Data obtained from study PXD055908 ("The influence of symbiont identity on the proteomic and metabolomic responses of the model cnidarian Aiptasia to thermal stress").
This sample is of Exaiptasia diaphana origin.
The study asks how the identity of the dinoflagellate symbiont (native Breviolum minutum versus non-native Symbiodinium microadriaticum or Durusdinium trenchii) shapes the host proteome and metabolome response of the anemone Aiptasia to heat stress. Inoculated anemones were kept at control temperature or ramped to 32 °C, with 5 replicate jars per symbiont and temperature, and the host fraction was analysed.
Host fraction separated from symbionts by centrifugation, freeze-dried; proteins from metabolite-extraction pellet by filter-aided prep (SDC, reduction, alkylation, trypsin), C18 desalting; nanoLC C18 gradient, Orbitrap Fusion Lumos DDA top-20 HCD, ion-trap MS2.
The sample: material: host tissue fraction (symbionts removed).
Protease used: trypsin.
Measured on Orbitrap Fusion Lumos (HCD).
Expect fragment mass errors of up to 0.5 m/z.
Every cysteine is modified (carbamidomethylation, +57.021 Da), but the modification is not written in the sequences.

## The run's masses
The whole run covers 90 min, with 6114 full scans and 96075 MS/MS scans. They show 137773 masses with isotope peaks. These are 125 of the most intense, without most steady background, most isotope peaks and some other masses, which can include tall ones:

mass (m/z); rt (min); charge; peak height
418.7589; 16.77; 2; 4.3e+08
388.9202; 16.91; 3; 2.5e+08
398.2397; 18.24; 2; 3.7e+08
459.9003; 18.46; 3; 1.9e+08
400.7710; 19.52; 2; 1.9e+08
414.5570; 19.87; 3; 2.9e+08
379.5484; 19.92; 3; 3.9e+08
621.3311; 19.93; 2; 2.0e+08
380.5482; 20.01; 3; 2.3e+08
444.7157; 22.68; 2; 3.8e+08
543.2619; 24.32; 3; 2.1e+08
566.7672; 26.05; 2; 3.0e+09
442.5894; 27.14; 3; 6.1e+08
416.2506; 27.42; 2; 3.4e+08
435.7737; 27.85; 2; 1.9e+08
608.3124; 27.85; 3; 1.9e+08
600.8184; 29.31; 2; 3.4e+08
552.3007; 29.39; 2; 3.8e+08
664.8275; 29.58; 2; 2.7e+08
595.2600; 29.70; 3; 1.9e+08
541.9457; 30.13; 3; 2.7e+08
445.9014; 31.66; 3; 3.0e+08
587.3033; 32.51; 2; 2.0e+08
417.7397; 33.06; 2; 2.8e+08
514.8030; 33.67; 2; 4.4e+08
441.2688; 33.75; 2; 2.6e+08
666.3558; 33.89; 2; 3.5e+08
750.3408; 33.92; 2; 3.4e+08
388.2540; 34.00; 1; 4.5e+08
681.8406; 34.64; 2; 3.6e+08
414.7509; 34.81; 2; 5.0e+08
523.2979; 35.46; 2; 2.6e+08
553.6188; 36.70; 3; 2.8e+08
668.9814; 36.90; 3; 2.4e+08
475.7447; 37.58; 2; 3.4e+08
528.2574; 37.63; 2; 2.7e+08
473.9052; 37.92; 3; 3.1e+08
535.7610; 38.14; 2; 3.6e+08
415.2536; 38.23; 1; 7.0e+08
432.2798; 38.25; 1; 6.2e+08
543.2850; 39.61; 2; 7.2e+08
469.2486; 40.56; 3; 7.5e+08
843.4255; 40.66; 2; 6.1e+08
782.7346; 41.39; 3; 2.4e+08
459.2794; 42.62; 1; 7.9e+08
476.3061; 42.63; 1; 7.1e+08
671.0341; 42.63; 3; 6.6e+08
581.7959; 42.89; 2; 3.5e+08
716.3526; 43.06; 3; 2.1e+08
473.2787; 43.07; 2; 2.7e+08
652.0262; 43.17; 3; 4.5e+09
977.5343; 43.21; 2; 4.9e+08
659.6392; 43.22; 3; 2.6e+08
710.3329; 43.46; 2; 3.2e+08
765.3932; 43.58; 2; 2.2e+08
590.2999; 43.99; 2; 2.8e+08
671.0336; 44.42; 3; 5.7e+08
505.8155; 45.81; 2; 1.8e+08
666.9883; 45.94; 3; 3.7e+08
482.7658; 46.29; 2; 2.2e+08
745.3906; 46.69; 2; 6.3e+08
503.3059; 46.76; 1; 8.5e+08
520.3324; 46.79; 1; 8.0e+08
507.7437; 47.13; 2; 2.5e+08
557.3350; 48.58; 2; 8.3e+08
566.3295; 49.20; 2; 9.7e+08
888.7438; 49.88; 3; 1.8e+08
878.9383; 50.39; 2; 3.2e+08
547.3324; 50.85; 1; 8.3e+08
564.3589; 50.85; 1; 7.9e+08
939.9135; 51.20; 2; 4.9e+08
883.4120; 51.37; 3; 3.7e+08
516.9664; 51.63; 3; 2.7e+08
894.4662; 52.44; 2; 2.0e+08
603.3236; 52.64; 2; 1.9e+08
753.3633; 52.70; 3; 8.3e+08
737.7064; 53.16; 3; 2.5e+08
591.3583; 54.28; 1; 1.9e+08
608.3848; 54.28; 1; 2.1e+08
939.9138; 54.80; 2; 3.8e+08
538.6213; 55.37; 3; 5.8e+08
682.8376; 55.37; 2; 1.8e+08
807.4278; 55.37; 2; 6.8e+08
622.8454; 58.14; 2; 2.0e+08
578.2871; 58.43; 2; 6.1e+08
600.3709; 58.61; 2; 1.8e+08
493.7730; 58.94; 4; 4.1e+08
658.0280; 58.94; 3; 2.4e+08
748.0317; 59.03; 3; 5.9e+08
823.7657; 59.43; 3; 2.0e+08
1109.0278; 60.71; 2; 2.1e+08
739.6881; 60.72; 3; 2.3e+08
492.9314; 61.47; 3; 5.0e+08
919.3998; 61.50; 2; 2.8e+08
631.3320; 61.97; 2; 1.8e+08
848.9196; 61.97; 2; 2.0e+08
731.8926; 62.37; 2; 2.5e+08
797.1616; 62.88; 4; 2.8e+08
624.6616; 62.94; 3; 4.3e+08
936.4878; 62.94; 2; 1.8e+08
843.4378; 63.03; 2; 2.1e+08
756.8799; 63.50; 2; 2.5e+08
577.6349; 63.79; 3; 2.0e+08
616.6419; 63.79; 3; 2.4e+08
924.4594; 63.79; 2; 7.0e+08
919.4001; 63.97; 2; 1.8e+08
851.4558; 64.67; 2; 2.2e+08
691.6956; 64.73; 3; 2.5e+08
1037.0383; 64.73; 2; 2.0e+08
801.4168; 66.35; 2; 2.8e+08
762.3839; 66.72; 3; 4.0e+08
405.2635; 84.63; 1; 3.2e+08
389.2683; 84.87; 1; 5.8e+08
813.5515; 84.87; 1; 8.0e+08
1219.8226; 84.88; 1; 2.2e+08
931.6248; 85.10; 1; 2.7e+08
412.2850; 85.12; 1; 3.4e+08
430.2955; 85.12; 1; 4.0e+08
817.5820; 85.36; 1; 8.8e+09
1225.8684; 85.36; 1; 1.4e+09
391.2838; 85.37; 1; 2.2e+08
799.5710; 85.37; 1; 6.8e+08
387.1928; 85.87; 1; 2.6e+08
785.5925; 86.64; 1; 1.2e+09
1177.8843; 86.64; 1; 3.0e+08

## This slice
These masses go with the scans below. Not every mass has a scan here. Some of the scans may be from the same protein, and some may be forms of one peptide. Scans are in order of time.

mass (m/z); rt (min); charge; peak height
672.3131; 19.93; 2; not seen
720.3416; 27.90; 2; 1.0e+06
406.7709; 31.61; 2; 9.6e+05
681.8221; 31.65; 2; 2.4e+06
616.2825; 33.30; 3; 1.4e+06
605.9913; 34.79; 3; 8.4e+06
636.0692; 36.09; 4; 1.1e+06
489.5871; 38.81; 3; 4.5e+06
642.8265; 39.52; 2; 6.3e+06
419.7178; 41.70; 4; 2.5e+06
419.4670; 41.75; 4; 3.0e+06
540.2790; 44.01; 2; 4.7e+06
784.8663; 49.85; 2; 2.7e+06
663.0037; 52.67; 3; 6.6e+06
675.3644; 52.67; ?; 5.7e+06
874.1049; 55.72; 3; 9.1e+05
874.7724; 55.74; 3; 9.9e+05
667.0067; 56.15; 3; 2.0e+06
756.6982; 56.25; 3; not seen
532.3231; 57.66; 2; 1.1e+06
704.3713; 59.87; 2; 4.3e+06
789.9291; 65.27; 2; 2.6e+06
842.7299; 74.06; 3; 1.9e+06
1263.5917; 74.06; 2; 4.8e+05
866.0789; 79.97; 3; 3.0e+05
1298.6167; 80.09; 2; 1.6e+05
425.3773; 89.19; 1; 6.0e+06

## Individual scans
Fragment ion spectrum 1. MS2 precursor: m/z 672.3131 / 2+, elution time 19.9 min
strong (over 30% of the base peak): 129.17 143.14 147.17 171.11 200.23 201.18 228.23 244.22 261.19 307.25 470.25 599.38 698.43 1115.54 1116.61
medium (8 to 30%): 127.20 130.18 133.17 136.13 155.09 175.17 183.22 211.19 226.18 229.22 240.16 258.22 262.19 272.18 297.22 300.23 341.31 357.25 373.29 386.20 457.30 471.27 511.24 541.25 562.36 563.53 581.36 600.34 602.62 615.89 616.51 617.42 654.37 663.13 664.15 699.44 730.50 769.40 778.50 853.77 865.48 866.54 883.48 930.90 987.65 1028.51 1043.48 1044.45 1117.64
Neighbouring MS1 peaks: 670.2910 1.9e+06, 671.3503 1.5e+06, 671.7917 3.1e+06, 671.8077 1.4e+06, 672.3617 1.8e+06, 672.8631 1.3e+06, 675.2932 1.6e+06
Call: NLSYSSESDVNK via the M+1 peak [99%]
Protein: PLAT domain-containing protein (A0A913XSV4)
Peak assignments: y1-H2O = 129.17, imm(Y) = 136.13, y1 = 147.17, a2 = 200.23, b2-NH3 = 211.19, b2 = 228.23, y2-NH3 = 244.22, y2 = 261.19, b3-H2O = 297.22, y4-H2O = 457.30, y5 = 562.36, parent-H2O++ = 663.13, y7 = 778.50, y8 = 865.48, y9 = 1028.51, y10 = 1115.54

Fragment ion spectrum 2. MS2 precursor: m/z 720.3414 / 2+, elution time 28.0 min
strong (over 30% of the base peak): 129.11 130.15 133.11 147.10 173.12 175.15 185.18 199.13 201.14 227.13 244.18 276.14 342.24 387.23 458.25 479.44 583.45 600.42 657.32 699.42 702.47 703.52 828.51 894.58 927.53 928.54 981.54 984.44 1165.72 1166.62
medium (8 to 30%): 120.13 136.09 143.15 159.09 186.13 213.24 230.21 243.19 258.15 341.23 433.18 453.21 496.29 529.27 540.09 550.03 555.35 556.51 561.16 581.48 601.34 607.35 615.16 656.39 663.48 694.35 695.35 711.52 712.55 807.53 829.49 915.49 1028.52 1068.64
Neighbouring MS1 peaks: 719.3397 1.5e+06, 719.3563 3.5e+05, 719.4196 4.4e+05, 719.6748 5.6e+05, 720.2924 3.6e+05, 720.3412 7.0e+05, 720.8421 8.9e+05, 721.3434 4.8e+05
Call: GDNPEVEVAAAPDR [99%]
Protein: PLAT domain-containing protein (A0A913XSV4)
Peak assignments: b2 = 173.12, y1 = 175.15, y7-H2O++ = 341.23, y3 = 387.23, y4 = 458.25, b5-NH3 = 496.29, y5 = 529.27, y6 = 600.42, y6 iso1 = 601.34, y7 = 699.42, parent-H2O++ = 711.52, y8 = 828.51, y8 iso1 = 829.49, y9 = 927.53

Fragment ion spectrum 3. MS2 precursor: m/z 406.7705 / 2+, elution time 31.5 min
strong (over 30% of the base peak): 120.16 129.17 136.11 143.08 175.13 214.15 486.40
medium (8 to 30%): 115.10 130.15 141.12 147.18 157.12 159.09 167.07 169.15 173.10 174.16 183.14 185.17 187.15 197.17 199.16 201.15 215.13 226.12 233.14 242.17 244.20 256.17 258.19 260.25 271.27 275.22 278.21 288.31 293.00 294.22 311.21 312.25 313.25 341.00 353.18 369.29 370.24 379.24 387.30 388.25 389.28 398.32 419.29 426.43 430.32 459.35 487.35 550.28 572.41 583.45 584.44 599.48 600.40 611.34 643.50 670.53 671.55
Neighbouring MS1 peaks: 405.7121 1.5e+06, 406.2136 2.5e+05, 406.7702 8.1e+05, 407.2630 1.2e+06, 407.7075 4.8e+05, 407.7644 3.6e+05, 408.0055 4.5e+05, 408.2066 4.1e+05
Call: AAALVVLR [99%]
Protein: PLAT domain-containing protein (A0A913XSV4)
Peak assignments: a2 = 115.10, b2 = 143.08, y1-H2O = 157.12, y1 = 175.13, b3 = 214.15, y2 = 288.31, y3-H2O = 369.29, y3 = 387.30, y4 = 486.40, y4 iso1 = 487.35, y5 = 599.48, y5 iso1 = 600.40, y6 = 670.53, y6 iso1 = 671.55

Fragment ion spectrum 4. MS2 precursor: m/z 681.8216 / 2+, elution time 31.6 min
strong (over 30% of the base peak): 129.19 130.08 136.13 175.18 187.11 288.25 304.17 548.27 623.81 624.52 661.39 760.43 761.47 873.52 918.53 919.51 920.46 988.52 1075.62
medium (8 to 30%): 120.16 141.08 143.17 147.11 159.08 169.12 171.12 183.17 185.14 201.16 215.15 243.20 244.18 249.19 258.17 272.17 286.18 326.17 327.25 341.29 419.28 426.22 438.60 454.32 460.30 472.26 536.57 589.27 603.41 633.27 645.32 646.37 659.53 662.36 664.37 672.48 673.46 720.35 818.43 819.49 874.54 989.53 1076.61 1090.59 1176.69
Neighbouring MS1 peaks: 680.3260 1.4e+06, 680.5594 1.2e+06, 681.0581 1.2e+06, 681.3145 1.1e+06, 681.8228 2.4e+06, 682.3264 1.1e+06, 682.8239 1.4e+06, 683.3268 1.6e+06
Call: GETSDIVLEDER [99%]
Protein: PLAT domain-containing protein (A0A913XSV4)
Peak assignments: a2 = 159.08, b2-H2O = 169.12, y1 = 175.18, b2 = 187.11, y2-H2O = 286.18, b3 = 288.25, y2 = 304.17, y3 = 419.28, b5-H2O = 472.26, y4 = 548.27, b6 = 603.41, y5 = 661.39, y5 iso1 = 662.36, y6 = 760.43, y6 iso1 = 761.47, y7 = 873.52, y7 iso1 = 874.54, y8 = 988.52, y8 iso1 = 989.53, y9 = 1075.62, y9 iso1 = 1076.61, y10 = 1176.69

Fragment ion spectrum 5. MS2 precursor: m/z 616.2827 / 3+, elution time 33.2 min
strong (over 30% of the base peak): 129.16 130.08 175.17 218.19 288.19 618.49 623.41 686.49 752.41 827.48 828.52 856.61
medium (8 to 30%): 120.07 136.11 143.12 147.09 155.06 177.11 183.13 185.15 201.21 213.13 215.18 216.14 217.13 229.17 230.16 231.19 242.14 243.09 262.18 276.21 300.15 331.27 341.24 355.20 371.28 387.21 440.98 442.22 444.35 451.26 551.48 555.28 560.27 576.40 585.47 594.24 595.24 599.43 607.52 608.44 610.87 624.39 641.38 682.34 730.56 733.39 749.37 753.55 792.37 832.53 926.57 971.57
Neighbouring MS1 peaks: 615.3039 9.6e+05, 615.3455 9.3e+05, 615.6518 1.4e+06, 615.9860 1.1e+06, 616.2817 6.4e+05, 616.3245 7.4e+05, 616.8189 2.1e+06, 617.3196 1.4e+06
Call: [Gln->pyro-Glu]-QAGDEQHAFKEGDLYR [99%]
Protein: PLAT domain-containing protein (A0A913XSV4)
Peak assignments: imm(F) = 120.07, imm(Y) = 136.11, a2 = 155.06, y1 = 175.17, b2 = 183.13, b4 = 355.20, y7++ = 440.98, y3 = 451.26, b6-H2O = 594.24, y10++ = 618.49, y5 = 623.41, y5 iso1 = 624.39, b12++ = 641.38, y11++ = 682.34, b7 = 749.37, y6 = 752.41, y6 iso1 = 753.55

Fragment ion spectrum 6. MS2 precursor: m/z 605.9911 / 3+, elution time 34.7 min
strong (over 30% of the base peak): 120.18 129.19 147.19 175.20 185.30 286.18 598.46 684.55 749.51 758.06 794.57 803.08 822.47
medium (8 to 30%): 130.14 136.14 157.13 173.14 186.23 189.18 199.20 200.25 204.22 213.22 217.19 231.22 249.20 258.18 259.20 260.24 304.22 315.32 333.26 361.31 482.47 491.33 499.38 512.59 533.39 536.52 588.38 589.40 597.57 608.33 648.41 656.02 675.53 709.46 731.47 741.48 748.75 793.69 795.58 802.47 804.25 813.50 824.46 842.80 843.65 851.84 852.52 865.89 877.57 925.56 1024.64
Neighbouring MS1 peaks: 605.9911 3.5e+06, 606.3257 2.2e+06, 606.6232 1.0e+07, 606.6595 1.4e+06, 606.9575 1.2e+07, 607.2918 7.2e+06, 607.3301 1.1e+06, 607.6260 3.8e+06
Call: IVLRPTGGPTDTFQEGK [99%]
Protein: PLAT domain-containing protein (A0A913XSV4)
Peak assignments: imm(F) = 120.18, y1-H2O = 129.19, y1 = 147.19, a2 = 185.30, y2 = 204.22, b2 = 213.22, y3 = 333.26, b4 = 482.47, y5 = 608.33, y6 or a7 = 709.46, b8 = 794.57, b8 iso1 = 795.58, y15++ = 802.47, y7 = 824.46, y16++ = 851.84, y8 = 925.56

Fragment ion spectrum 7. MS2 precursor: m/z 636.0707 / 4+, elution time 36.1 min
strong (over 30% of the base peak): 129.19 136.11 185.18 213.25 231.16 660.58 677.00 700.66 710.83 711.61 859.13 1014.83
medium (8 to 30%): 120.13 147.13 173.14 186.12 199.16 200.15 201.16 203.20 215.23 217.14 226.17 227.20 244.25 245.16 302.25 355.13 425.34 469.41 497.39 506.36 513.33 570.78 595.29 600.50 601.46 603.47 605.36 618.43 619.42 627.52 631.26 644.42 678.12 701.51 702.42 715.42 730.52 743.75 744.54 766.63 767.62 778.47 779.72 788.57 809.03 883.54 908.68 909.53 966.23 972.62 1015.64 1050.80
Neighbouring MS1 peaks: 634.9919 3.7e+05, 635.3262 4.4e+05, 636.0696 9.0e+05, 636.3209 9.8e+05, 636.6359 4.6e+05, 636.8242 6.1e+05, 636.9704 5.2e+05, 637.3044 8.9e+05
Call: VITEAPDVGQIHSATIGHDSPGPDK [98%]
Protein: PLAT domain-containing protein (A0A913XSV4)
Peak assignments: y1-H2O = 129.19, y1 = 147.13, a2 = 185.18, b2 = 213.25, y5 = 513.33, y20+++ or b20+++ = 677.00, y21+++ = 700.66, y7 = 715.42, y15++ = 766.63, y17++ = 859.13, y18++ = 908.68, y19++ = 966.23, y20++ or b20++ = 1014.83

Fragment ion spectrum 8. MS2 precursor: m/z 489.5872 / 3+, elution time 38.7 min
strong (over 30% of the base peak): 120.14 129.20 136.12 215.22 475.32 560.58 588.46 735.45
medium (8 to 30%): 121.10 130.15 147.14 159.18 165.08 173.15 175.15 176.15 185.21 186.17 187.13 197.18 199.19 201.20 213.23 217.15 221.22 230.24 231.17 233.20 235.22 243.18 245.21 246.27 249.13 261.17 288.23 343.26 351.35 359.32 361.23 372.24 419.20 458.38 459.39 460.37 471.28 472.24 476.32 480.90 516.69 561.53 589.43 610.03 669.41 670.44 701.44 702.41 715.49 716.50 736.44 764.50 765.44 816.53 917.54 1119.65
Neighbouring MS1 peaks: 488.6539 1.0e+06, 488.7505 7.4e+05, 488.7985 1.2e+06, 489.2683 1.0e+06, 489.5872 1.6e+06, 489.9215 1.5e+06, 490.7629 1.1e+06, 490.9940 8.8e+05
Call: FTVSDTDIGKIDR [99%]
Protein: PLAT domain-containing protein (A0A913XSV4)
Peak assignments: imm(F) = 120.14, y1 = 175.15, a2 = 221.22, b2-H2O = 231.17, b2 = 249.13, y6++ = 351.35, y8++ = 459.39, y9++ = 516.69, y10++ = 560.58, y5 = 588.46, y11++ = 610.03, y6 = 701.44, y7 = 816.53, y8 = 917.54, y10 = 1119.65

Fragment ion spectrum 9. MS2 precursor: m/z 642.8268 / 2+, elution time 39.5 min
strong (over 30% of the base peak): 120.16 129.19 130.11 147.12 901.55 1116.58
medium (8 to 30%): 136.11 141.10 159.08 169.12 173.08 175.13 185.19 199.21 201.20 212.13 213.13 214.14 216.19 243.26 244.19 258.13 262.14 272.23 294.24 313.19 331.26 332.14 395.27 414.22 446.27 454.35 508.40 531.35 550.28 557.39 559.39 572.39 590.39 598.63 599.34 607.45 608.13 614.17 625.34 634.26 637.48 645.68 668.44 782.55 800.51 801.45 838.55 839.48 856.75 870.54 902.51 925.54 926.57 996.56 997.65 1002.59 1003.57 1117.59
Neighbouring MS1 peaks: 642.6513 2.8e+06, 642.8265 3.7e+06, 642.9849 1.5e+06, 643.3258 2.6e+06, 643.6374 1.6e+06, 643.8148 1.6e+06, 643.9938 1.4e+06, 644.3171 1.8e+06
Call: APNTTYELTFK [99%]
Protein: PLAT domain-containing protein (A0A913XSV4)
Peak assignments: imm(F) = 120.16, y1-H2O = 129.19, imm(Y) = 136.11, a2 = 141.10, y1 = 147.12, b2 = 169.12, y2 = 294.24, y3 = 395.27, y4 = 508.40, y10++ = 607.45, y5 = 637.48, y6 = 800.51, y6 iso1 = 801.45, y7 = 901.55, y7 iso1 = 902.51, y8 = 1002.59, y8 iso1 = 1003.57, y9 = 1116.58, y9 iso1 = 1117.59

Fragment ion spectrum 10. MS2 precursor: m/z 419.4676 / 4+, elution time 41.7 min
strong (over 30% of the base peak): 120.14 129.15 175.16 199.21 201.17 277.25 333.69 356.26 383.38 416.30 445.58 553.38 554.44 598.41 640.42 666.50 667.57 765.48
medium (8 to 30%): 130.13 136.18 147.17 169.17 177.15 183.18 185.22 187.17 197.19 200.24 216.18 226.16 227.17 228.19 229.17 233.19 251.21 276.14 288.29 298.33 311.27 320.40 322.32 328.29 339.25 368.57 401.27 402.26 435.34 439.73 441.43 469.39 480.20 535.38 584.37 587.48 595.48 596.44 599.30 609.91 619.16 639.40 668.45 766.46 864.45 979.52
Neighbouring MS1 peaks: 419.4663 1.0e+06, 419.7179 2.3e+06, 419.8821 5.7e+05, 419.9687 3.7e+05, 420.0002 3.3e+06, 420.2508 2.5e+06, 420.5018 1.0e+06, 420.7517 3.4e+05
Call: IDIPEKDEHYLFR [99%]
Protein: PLAT domain-containing protein (A0A913XSV4)
Peak assignments: imm(F) = 120.14, imm(Y) = 136.18, y1 = 175.16, a2 = 201.17, b2 = 229.17, y2 = 322.32, y3 = 435.34, y10+++ = 445.58, y4 = 598.41, y9++ = 619.16, y6 = 864.45, y7 = 979.52

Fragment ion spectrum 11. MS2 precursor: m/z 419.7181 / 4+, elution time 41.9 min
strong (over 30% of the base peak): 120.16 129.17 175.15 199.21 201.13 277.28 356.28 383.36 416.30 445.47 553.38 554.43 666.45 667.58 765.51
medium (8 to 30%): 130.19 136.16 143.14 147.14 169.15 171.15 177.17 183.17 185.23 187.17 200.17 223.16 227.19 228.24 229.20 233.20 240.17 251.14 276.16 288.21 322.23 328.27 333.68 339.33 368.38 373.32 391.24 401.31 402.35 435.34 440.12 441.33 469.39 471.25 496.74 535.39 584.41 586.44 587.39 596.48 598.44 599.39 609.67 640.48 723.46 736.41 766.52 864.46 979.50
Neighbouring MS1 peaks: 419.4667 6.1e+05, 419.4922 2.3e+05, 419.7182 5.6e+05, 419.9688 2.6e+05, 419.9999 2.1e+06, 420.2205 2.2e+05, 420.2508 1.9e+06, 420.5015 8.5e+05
Call: IDIPEKDEHYLFR via the M+1 peak [99%]
Protein: PLAT domain-containing protein (A0A913XSV4)
Peak assignments: imm(F) = 120.16, imm(Y) = 136.16, y1 = 175.15, a2 = 201.13, b2 = 229.20, y2 = 322.23, y5++ = 368.38, y3 = 435.34, y10+++ = 445.47, y4 = 598.44, y10++ = 667.58, y6 = 864.46, y7 = 979.50

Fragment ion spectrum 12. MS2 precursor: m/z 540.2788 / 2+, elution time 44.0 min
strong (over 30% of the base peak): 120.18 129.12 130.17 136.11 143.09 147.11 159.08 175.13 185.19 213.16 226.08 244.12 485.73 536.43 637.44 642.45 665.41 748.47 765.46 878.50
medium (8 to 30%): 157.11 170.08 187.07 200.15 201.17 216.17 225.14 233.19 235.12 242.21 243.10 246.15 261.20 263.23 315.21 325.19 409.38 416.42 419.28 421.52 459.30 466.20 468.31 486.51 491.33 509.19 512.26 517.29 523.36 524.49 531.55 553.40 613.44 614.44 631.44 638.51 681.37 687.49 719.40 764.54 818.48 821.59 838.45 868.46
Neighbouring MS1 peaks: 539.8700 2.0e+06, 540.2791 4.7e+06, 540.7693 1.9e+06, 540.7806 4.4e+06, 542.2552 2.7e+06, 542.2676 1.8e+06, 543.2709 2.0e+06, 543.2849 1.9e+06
Call: AGWQLDYVK [99%]
Protein: PLAT domain-containing protein (A0A913XSV4)
Peak assignments: b2 = 129.12, imm(Y) = 136.11, y1 = 147.11, imm(W) = 159.08, y2 = 246.15, b3 = 315.21, y3 = 409.38, parent-H2O++ = 531.55, y5 = 637.44, y5 iso1 = 638.51, y6 = 765.46

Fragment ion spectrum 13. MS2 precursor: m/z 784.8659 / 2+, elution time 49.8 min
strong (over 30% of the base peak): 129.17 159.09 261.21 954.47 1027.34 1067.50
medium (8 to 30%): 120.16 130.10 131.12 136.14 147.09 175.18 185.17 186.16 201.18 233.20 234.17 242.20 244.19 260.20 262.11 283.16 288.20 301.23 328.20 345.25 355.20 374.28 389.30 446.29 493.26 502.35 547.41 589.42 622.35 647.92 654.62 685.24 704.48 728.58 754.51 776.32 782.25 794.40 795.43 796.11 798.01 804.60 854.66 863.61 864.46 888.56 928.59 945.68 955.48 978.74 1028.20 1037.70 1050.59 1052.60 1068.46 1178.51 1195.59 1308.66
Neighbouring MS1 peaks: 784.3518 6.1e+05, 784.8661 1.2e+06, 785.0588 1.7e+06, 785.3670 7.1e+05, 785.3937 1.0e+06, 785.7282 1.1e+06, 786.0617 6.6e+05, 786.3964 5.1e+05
Call: LFLQLCGDEGDSSK [99%]
Protein: PLAT domain-containing protein (A0A913XSV4)
Peak assignments: imm(F) = 120.16, y1-H2O = 129.17, y1 = 147.09, a2 = 233.20, y2 = 234.17, b2 = 261.21, b3 = 374.28, y5 = 493.26, b4 = 502.35, y6 = 622.35, y13++ = 728.58, y8 = 794.40, y9 = 954.47, y9 iso1 = 955.48, y10 = 1067.50, y10 iso1 = 1068.46, y11-NH3 = 1178.51, y11 = 1195.59, y12 = 1308.66

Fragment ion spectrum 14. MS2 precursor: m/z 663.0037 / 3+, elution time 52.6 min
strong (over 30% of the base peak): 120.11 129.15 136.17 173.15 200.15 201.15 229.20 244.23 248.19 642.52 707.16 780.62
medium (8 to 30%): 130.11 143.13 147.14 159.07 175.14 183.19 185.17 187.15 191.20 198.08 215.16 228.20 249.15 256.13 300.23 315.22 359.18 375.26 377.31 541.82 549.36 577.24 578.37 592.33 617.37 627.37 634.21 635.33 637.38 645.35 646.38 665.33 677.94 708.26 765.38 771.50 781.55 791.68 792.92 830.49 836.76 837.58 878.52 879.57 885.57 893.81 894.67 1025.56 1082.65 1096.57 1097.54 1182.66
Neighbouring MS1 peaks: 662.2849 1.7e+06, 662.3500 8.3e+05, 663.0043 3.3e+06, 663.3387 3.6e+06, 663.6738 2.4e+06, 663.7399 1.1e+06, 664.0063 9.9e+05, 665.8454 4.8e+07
Call: SLNLFETGGTDKFTVETK [99%]
Protein: PLAT domain-containing protein (A0A913XSV4)
Peak assignments: imm(F) = 120.11, y1-H2O = 129.15, y1 = 147.14, a2 = 173.15, b2-H2O = 183.19, b2 = 201.15, y2 = 248.19, b3 = 315.22, y3-H2O = 359.18, y3 = 377.31, y5 = 577.24, y12++ = 642.52, y13++ = 707.16, y14++ = 780.62, y16++ = 893.81, y11 = 1182.66

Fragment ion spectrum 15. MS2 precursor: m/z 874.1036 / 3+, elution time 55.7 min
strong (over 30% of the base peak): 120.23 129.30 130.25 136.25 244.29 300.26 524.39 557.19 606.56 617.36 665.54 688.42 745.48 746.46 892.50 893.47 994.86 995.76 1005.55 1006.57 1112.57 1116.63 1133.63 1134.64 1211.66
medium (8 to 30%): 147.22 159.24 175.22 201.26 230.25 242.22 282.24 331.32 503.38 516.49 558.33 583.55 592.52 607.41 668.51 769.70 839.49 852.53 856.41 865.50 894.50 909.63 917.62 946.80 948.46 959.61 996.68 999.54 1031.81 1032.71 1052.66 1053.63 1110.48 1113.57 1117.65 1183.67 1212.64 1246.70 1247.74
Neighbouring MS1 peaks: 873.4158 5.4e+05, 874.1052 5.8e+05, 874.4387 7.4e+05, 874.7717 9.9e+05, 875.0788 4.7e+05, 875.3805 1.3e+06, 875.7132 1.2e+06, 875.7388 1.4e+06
Call: IGEVKGDGANGNVYIQLFGANGDSPK [99%]
Protein: PLAT domain-containing protein (A0A913XSV4)
Peak assignments: imm(F) = 120.23, imm(Y) = 136.25, y1 = 147.22, y2 = 244.29, b3-H2O = 282.24, b3 = 300.26, y3 = 331.32, y5 = 503.38, b12++ = 557.19, b13++ = 606.56, y6 = 617.36, y7 = 688.42, y8 = 745.48, y8 iso1 = 746.46, y9 = 892.50, y9 iso1 = 893.47, y10 = 1005.55, y10 iso1 = 1006.57, b12 = 1112.57, b12 iso1 = 1113.57, y11-NH3 = 1116.63, y11-NH3 iso1 = 1117.65, y11 = 1133.63, y11 iso1 = 1134.64, b13 = 1211.66, b13 iso1 = 1212.64, y12 = 1246.70, y12 iso1 = 1247.74

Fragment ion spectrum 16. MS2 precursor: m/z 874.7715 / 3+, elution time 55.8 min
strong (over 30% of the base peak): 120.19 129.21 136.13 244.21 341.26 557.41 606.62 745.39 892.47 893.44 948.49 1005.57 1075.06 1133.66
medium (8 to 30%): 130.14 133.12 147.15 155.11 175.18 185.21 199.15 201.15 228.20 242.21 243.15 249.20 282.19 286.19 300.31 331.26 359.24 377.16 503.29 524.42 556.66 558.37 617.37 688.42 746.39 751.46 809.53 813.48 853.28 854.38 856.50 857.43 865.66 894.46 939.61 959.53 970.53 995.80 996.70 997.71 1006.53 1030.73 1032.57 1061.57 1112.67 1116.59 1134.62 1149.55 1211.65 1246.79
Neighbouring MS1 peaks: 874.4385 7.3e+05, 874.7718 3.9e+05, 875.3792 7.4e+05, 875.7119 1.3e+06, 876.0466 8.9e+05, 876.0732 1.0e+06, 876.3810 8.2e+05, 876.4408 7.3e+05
Call: IGEVKGDGANGNVYIQLFGANGDSPK via the M+2 peak [98%]
Protein: PLAT domain-containing protein (A0A913XSV4)
Peak assignments: imm(F) = 120.19, y1-H2O = 129.21, imm(Y) = 136.13, y1 = 147.15, y2 = 244.21, b3-H2O = 282.19, b3 = 300.31, y3 = 331.26, y5 = 503.29, b13++ = 606.62, y6 = 617.37, y7 = 688.42, y8 = 745.39, y8 iso1 = 746.39, b9-H2O = 809.53, y9 = 892.47, y9 iso1 = 893.44, a11 = 970.53, y10 = 1005.57, y10 iso1 = 1006.53, b12 = 1112.67, y11-NH3 = 1116.59, y11 = 1133.66, y11 iso1 = 1134.62, b13 = 1211.65, y12 = 1246.79

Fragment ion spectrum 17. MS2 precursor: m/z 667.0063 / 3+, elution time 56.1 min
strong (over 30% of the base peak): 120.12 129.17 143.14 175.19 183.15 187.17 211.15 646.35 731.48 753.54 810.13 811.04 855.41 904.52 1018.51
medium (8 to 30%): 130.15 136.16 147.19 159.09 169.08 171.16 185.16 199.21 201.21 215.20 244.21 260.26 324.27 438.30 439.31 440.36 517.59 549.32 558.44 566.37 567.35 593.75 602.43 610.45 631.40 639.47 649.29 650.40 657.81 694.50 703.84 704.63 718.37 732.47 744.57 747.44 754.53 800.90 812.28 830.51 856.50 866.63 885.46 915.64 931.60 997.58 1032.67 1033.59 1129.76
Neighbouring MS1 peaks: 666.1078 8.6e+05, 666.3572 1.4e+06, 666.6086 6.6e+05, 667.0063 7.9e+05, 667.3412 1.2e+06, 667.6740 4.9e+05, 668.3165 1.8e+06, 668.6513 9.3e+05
Call: GIPIIVDCLYHSNENVR [99%]
Protein: PLAT domain-containing protein (A0A913XSV4)
Peak assignments: imm(Y) = 136.16, a2 = 143.14, b2 = 171.16, y1 = 175.19, y9++ = 566.37, y15+++ = 610.45, y5 = 631.40, y10++ = 646.35, y11++ = 703.84, y6 = 718.37, y12++ = 753.54, y13++ = 810.13, y7 = 855.41, y7 iso1 = 856.50, y14++ = 866.63, y8 = 1018.51

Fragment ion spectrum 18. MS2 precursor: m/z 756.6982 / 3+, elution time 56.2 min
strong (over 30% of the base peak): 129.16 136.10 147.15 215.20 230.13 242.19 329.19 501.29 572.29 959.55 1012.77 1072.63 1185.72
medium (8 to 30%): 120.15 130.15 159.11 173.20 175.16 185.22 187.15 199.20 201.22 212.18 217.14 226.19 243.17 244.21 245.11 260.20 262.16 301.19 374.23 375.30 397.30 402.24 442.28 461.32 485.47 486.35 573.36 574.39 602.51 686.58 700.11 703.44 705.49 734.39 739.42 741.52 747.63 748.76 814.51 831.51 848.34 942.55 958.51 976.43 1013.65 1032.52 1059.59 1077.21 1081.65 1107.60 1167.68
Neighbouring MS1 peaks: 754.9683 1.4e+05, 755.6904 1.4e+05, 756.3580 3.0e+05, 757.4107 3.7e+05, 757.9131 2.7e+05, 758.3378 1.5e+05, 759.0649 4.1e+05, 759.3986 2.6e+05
Call: LESELDRDIYDDAEVQLDK via the M+2 peak [99%]
Protein: PLAT domain-containing protein (A0A913XSV4)
Peak assignments: y1-H2O = 129.16, imm(Y) = 136.10, y1 = 147.15, a2 = 215.20, y2 = 262.16, y3 = 375.30, b5 = 572.29, b5 iso1 = 573.36, y5 = 602.51, y14++ = 848.34, b8 = 958.51, y17++ = 1012.77, y9 = 1032.52, y18++ = 1077.21

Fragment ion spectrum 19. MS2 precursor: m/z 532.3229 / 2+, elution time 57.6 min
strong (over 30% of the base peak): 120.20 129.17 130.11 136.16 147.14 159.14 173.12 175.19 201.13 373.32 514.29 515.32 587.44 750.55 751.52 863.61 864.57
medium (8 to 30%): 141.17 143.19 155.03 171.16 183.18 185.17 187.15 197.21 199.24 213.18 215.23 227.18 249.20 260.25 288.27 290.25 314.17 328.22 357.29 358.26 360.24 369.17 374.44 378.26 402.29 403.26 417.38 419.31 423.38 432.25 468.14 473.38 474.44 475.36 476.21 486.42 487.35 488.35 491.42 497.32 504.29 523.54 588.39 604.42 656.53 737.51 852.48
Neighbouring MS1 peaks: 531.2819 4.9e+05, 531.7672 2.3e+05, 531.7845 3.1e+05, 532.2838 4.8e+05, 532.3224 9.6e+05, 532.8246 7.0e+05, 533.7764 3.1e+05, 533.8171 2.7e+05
Call: AELYTILLK [99%]
Protein: PLAT domain-containing protein (A0A913XSV4)
Peak assignments: y1-H2O = 129.17, imm(Y) = 136.16, y1 = 147.14, a2 = 173.12, b2-H2O = 183.18, b2 = 201.13, y2 = 260.25, b3 = 314.17, y3 = 373.32, y4 = 486.42, parent-H2O++ = 523.54, y5 = 587.44, y5 iso1 = 588.39, y6 = 750.55, y6 iso1 = 751.52, y7 = 863.61

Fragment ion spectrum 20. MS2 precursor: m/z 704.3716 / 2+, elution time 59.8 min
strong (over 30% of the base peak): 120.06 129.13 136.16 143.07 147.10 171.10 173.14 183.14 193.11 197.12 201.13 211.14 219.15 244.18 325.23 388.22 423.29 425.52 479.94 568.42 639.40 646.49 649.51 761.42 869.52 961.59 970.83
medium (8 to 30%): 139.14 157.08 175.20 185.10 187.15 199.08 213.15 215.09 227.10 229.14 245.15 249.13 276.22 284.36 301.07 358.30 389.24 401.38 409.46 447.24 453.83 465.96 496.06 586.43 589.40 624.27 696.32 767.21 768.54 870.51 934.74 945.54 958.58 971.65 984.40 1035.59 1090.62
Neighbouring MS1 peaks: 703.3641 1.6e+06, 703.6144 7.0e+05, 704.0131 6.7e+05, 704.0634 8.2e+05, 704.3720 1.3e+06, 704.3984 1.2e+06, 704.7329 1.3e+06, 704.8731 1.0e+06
Call: FAVETVDIGDLTK [99%]
Protein: PLAT domain-containing protein (A0A913XSV4)
Peak assignments: y1-H2O = 129.13, y1 = 147.10, b2-H2O = 201.13, b2 = 219.15, b4 = 447.24, y6 = 646.49, y7 = 761.42, y9 = 961.59, y10 = 1090.62

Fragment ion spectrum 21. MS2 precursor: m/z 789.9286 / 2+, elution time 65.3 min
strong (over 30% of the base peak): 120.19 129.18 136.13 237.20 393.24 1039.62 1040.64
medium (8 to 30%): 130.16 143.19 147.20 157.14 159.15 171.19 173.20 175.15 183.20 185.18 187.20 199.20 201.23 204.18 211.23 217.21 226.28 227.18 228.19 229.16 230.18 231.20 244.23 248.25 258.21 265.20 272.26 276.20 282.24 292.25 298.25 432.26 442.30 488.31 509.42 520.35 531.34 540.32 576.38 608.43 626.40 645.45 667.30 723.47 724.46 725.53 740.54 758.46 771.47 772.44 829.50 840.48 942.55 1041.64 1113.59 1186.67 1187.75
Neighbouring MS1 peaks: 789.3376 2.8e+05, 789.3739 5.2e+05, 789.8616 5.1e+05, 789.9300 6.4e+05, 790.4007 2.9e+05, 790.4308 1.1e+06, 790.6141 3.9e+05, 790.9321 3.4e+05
Call: TYQFPLALNVDIGK [99%]
Protein: PLAT domain-containing protein (A0A913XSV4)
Peak assignments: imm(F) = 120.19, y1-H2O = 129.18, imm(Y) = 136.13, y1 = 147.20, y2 = 204.18, a2 = 237.20, b2 = 265.20, b3 = 393.24, y4 = 432.26, y10++ = 520.35, y5 = 531.34, b4 = 540.32, y6 = 645.45, y7 = 758.46, y8 = 829.50, y9 = 942.55, y10 = 1039.62, y10 iso1 = 1040.64, y11 = 1186.67, y11 iso1 = 1187.75

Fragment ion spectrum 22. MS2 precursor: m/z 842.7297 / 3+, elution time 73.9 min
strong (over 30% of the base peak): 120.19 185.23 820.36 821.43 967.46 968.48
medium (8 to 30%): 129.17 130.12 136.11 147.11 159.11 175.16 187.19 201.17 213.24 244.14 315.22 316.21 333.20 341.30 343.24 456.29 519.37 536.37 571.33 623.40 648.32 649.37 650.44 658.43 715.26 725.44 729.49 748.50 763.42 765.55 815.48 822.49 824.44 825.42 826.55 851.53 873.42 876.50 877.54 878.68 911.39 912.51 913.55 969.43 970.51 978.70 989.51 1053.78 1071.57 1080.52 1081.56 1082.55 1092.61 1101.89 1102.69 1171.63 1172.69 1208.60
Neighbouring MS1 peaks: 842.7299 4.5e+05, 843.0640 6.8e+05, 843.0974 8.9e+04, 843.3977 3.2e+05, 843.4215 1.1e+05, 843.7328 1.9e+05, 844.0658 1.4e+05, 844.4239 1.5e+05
Call: AGDVLDPGVSPYFQIFGDEGETGR [99%]
Protein: PLAT domain-containing protein (A0A913XSV4)
Peak assignments: imm(F) = 120.19, b2 = 129.17, imm(Y) = 136.11, y1 = 175.16, b3 = 244.14, y3-H2O or a4 = 315.22, y3 = 333.20, b4 = 343.24, b5 = 456.29, y5 = 519.37, b6 = 571.33, y6 = 648.32, b8 = 725.44, y7 = 763.42, y8 = 820.36, y8 iso1 = 821.43, b9 = 824.44, y9 = 967.46, y9 iso1 = 968.48, y18++ = 978.70, y10 = 1080.52, y10 iso1 = 1081.56, y20++ = 1092.61, b12 = 1171.63, b12 iso1 = 1172.69, y11 = 1208.60

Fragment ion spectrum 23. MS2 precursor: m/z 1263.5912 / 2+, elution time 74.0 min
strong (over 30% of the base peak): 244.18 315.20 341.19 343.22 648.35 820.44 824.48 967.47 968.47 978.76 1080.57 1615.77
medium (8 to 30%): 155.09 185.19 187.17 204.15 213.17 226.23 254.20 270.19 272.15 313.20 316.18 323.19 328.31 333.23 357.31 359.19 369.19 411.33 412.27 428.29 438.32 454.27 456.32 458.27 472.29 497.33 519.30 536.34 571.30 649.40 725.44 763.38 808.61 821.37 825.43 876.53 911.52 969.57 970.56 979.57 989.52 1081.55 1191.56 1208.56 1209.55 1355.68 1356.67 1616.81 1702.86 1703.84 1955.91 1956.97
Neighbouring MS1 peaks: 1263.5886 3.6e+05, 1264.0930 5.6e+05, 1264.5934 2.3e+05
The same neutral mass as scan 22, in a different charge state and at about the same time. The peaks in common include that scan's y5, y6, y7, y8, y9, y10, y11 and y18++.
Call: AGDVLDPGVSPYFQIFGDEGETGR [99%]
Protein: PLAT domain-containing protein (A0A913XSV4)
Peak assignments: b3-H2O = 226.23, b3 = 244.18, a4 or y3-H2O = 315.20, y3 = 333.23, b4 = 343.22, a5 = 428.29, b5-H2O = 438.32, b5 = 456.32, y5 = 519.30, b6 = 571.30, y6 = 648.35, y6 iso1 = 649.40, b8 = 725.44, y7 = 763.38, y14++ = 808.61, y8 = 820.44, y8 iso1 = 821.37, b9 = 824.48, b9 iso1 = 825.43, b10 = 911.52, y9 = 967.47, y9 iso1 = 968.47, y18++ = 978.76, y10 = 1080.57, y10 iso1 = 1081.55, y11-NH3 = 1191.56, y11 = 1208.56, y11 iso1 = 1209.55, y12 = 1355.68, y12 iso1 = 1356.67, y14 = 1615.77, y14 iso1 = 1616.81, y15 = 1702.86, y15 iso1 = 1703.84, y18 = 1955.91, y18 iso1 = 1956.97

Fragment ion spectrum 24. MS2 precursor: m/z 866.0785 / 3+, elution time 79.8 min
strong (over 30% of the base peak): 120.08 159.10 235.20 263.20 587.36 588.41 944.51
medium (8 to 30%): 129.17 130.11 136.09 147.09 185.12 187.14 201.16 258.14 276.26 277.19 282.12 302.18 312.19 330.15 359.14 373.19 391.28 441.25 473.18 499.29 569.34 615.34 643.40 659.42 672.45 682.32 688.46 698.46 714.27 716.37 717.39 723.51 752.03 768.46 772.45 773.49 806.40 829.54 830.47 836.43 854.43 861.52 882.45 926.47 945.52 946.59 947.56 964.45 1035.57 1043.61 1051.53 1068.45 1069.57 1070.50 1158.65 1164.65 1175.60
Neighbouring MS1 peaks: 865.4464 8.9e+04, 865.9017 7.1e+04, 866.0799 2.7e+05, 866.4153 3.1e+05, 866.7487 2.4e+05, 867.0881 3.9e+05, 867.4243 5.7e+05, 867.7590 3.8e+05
Call: YVFPFNNWIAGEDVDLEPVDEK [99%]
Protein: PLAT domain-containing protein (A0A913XSV4)
Peak assignments: imm(F) = 120.08, y1-H2O = 129.17, y1-NH3 = 130.11, imm(Y) = 136.09, y1 = 147.09, imm(W) = 159.10, a2 = 235.20, b2 = 263.20, y2 = 276.26, y3-H2O = 373.19, y3 = 391.28, y5-H2O = 569.34, y5 = 587.36, y5 iso1 = 588.41, y6 = 716.37, y6 iso1 = 717.39, b6 = 768.46, y7 = 829.54, y7 iso1 = 830.47, a7 = 854.43, b7 = 882.45, y8-H2O = 926.47, y8 = 944.51, y8 iso1 = 945.52, y9 = 1043.61, b8-NH3 = 1051.53, b8 = 1068.45, b8 iso1 = 1069.57, y10 = 1158.65, b9-NH3 = 1164.65

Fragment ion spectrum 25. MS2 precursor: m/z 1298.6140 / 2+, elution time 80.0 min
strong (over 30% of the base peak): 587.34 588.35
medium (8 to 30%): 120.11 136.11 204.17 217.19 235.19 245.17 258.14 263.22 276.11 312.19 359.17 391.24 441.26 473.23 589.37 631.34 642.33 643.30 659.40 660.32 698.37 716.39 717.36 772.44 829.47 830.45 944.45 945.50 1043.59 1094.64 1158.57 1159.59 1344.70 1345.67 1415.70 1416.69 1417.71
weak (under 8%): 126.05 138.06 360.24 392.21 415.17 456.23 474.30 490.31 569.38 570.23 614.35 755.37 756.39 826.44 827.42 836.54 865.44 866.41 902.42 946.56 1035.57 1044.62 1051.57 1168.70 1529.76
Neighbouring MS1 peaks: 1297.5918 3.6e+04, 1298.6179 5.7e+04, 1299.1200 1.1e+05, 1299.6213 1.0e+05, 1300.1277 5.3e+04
Same neutral mass as scan 24, at another charge and at about the same time. The peaks in common include scan 24's y2, y3, y5, y6, y7, y8, y9 and y10.
Call: YVFPFNNWIAGEDVDLEPVDEK [99%]
Protein: PLAT domain-containing protein (A0A913XSV4)
Peak assignments: imm(F) = 120.11, a2 = 235.19, b2-H2O = 245.17, y2-H2O = 258.14, b2 = 263.22, y2 = 276.11, y3 = 391.24, y4-NH3 = 473.23, y4 = 490.31, y5-H2O = 569.38, y5 = 587.34, y5 iso1 = 588.35, y6-H2O = 698.37, y6 = 716.39, y6 iso1 = 717.36, y7 = 829.47, b7-NH3 = 865.44, y8 = 944.45, y9 = 1043.59, b8-NH3 = 1051.57, y10 = 1158.57, y12 = 1344.70, y12 iso1 = 1345.67, y13 = 1415.70

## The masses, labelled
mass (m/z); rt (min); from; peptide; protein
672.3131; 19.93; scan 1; NLSYSSESDVNK via the M+1 peak; PLAT domain-containing protein (A0A913XSV4)
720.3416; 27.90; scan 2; GDNPEVEVAAAPDR; PLAT domain-containing protein (A0A913XSV4)
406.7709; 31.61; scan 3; AAALVVLR; PLAT domain-containing protein (A0A913XSV4)
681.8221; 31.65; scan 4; GETSDIVLEDER; PLAT domain-containing protein (A0A913XSV4)
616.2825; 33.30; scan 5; [Gln->pyro-Glu]-QAGDEQHAFKEGDLYR; PLAT domain-containing protein (A0A913XSV4)
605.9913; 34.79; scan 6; IVLRPTGGPTDTFQEGK; PLAT domain-containing protein (A0A913XSV4)
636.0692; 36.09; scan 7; VITEAPDVGQIHSATIGHDSPGPDK; PLAT domain-containing protein (A0A913XSV4)
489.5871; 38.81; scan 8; FTVSDTDIGKIDR; PLAT domain-containing protein (A0A913XSV4)
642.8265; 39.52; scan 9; APNTTYELTFK; PLAT domain-containing protein (A0A913XSV4)
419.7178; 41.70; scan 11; IDIPEKDEHYLFR via the M+1 peak; PLAT domain-containing protein (A0A913XSV4)
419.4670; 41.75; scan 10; IDIPEKDEHYLFR; PLAT domain-containing protein (A0A913XSV4)
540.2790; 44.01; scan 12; AGWQLDYVK; PLAT domain-containing protein (A0A913XSV4)
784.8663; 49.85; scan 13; LFLQLCGDEGDSSK; PLAT domain-containing protein (A0A913XSV4)
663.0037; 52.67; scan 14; SLNLFETGGTDKFTVETK; PLAT domain-containing protein (A0A913XSV4)
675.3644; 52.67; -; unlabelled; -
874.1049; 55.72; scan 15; IGEVKGDGANGNVYIQLFGANGDSPK; PLAT domain-containing protein (A0A913XSV4)
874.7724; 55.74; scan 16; IGEVKGDGANGNVYIQLFGANGDSPK via the M+2 peak; PLAT domain-containing protein (A0A913XSV4)
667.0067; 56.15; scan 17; GIPIIVDCLYHSNENVR; PLAT domain-containing protein (A0A913XSV4)
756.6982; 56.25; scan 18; LESELDRDIYDDAEVQLDK via the M+2 peak; PLAT domain-containing protein (A0A913XSV4)
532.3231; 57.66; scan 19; AELYTILLK; PLAT domain-containing protein (A0A913XSV4)
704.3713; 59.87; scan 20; FAVETVDIGDLTK; PLAT domain-containing protein (A0A913XSV4)
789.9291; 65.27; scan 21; TYQFPLALNVDIGK; PLAT domain-containing protein (A0A913XSV4)
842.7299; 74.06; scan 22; AGDVLDPGVSPYFQIFGDEGETGR; PLAT domain-containing protein (A0A913XSV4)
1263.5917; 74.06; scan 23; AGDVLDPGVSPYFQIFGDEGETGR; PLAT domain-containing protein (A0A913XSV4)
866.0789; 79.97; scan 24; YVFPFNNWIAGEDVDLEPVDEK; PLAT domain-containing protein (A0A913XSV4)
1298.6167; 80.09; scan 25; YVFPFNNWIAGEDVDLEPVDEK; PLAT domain-containing protein (A0A913XSV4)
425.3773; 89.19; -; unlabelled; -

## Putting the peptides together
- Scans 1, 2, 3, 4, 5, 6, 7, 8, 9, 10, 11, 12, 13, 14, 15, 16, 17, 18, 19, 20, 21, 22, 23, 24 and 25: 21 peptides of PLAT domain-containing protein (A0A913XSV4). These scans cover residues 180-205, 210-238, 314-344, 468-481, 543-553, 746-770, 1102-1114, 1144-1165, 1168-1176, 1320-1337, 1384-1397, 1481-1502, 1534-1557, 1682-1693, 1981-1997, 2006-2017, 2047-2054 and 2168-2186 of its 2583 residues.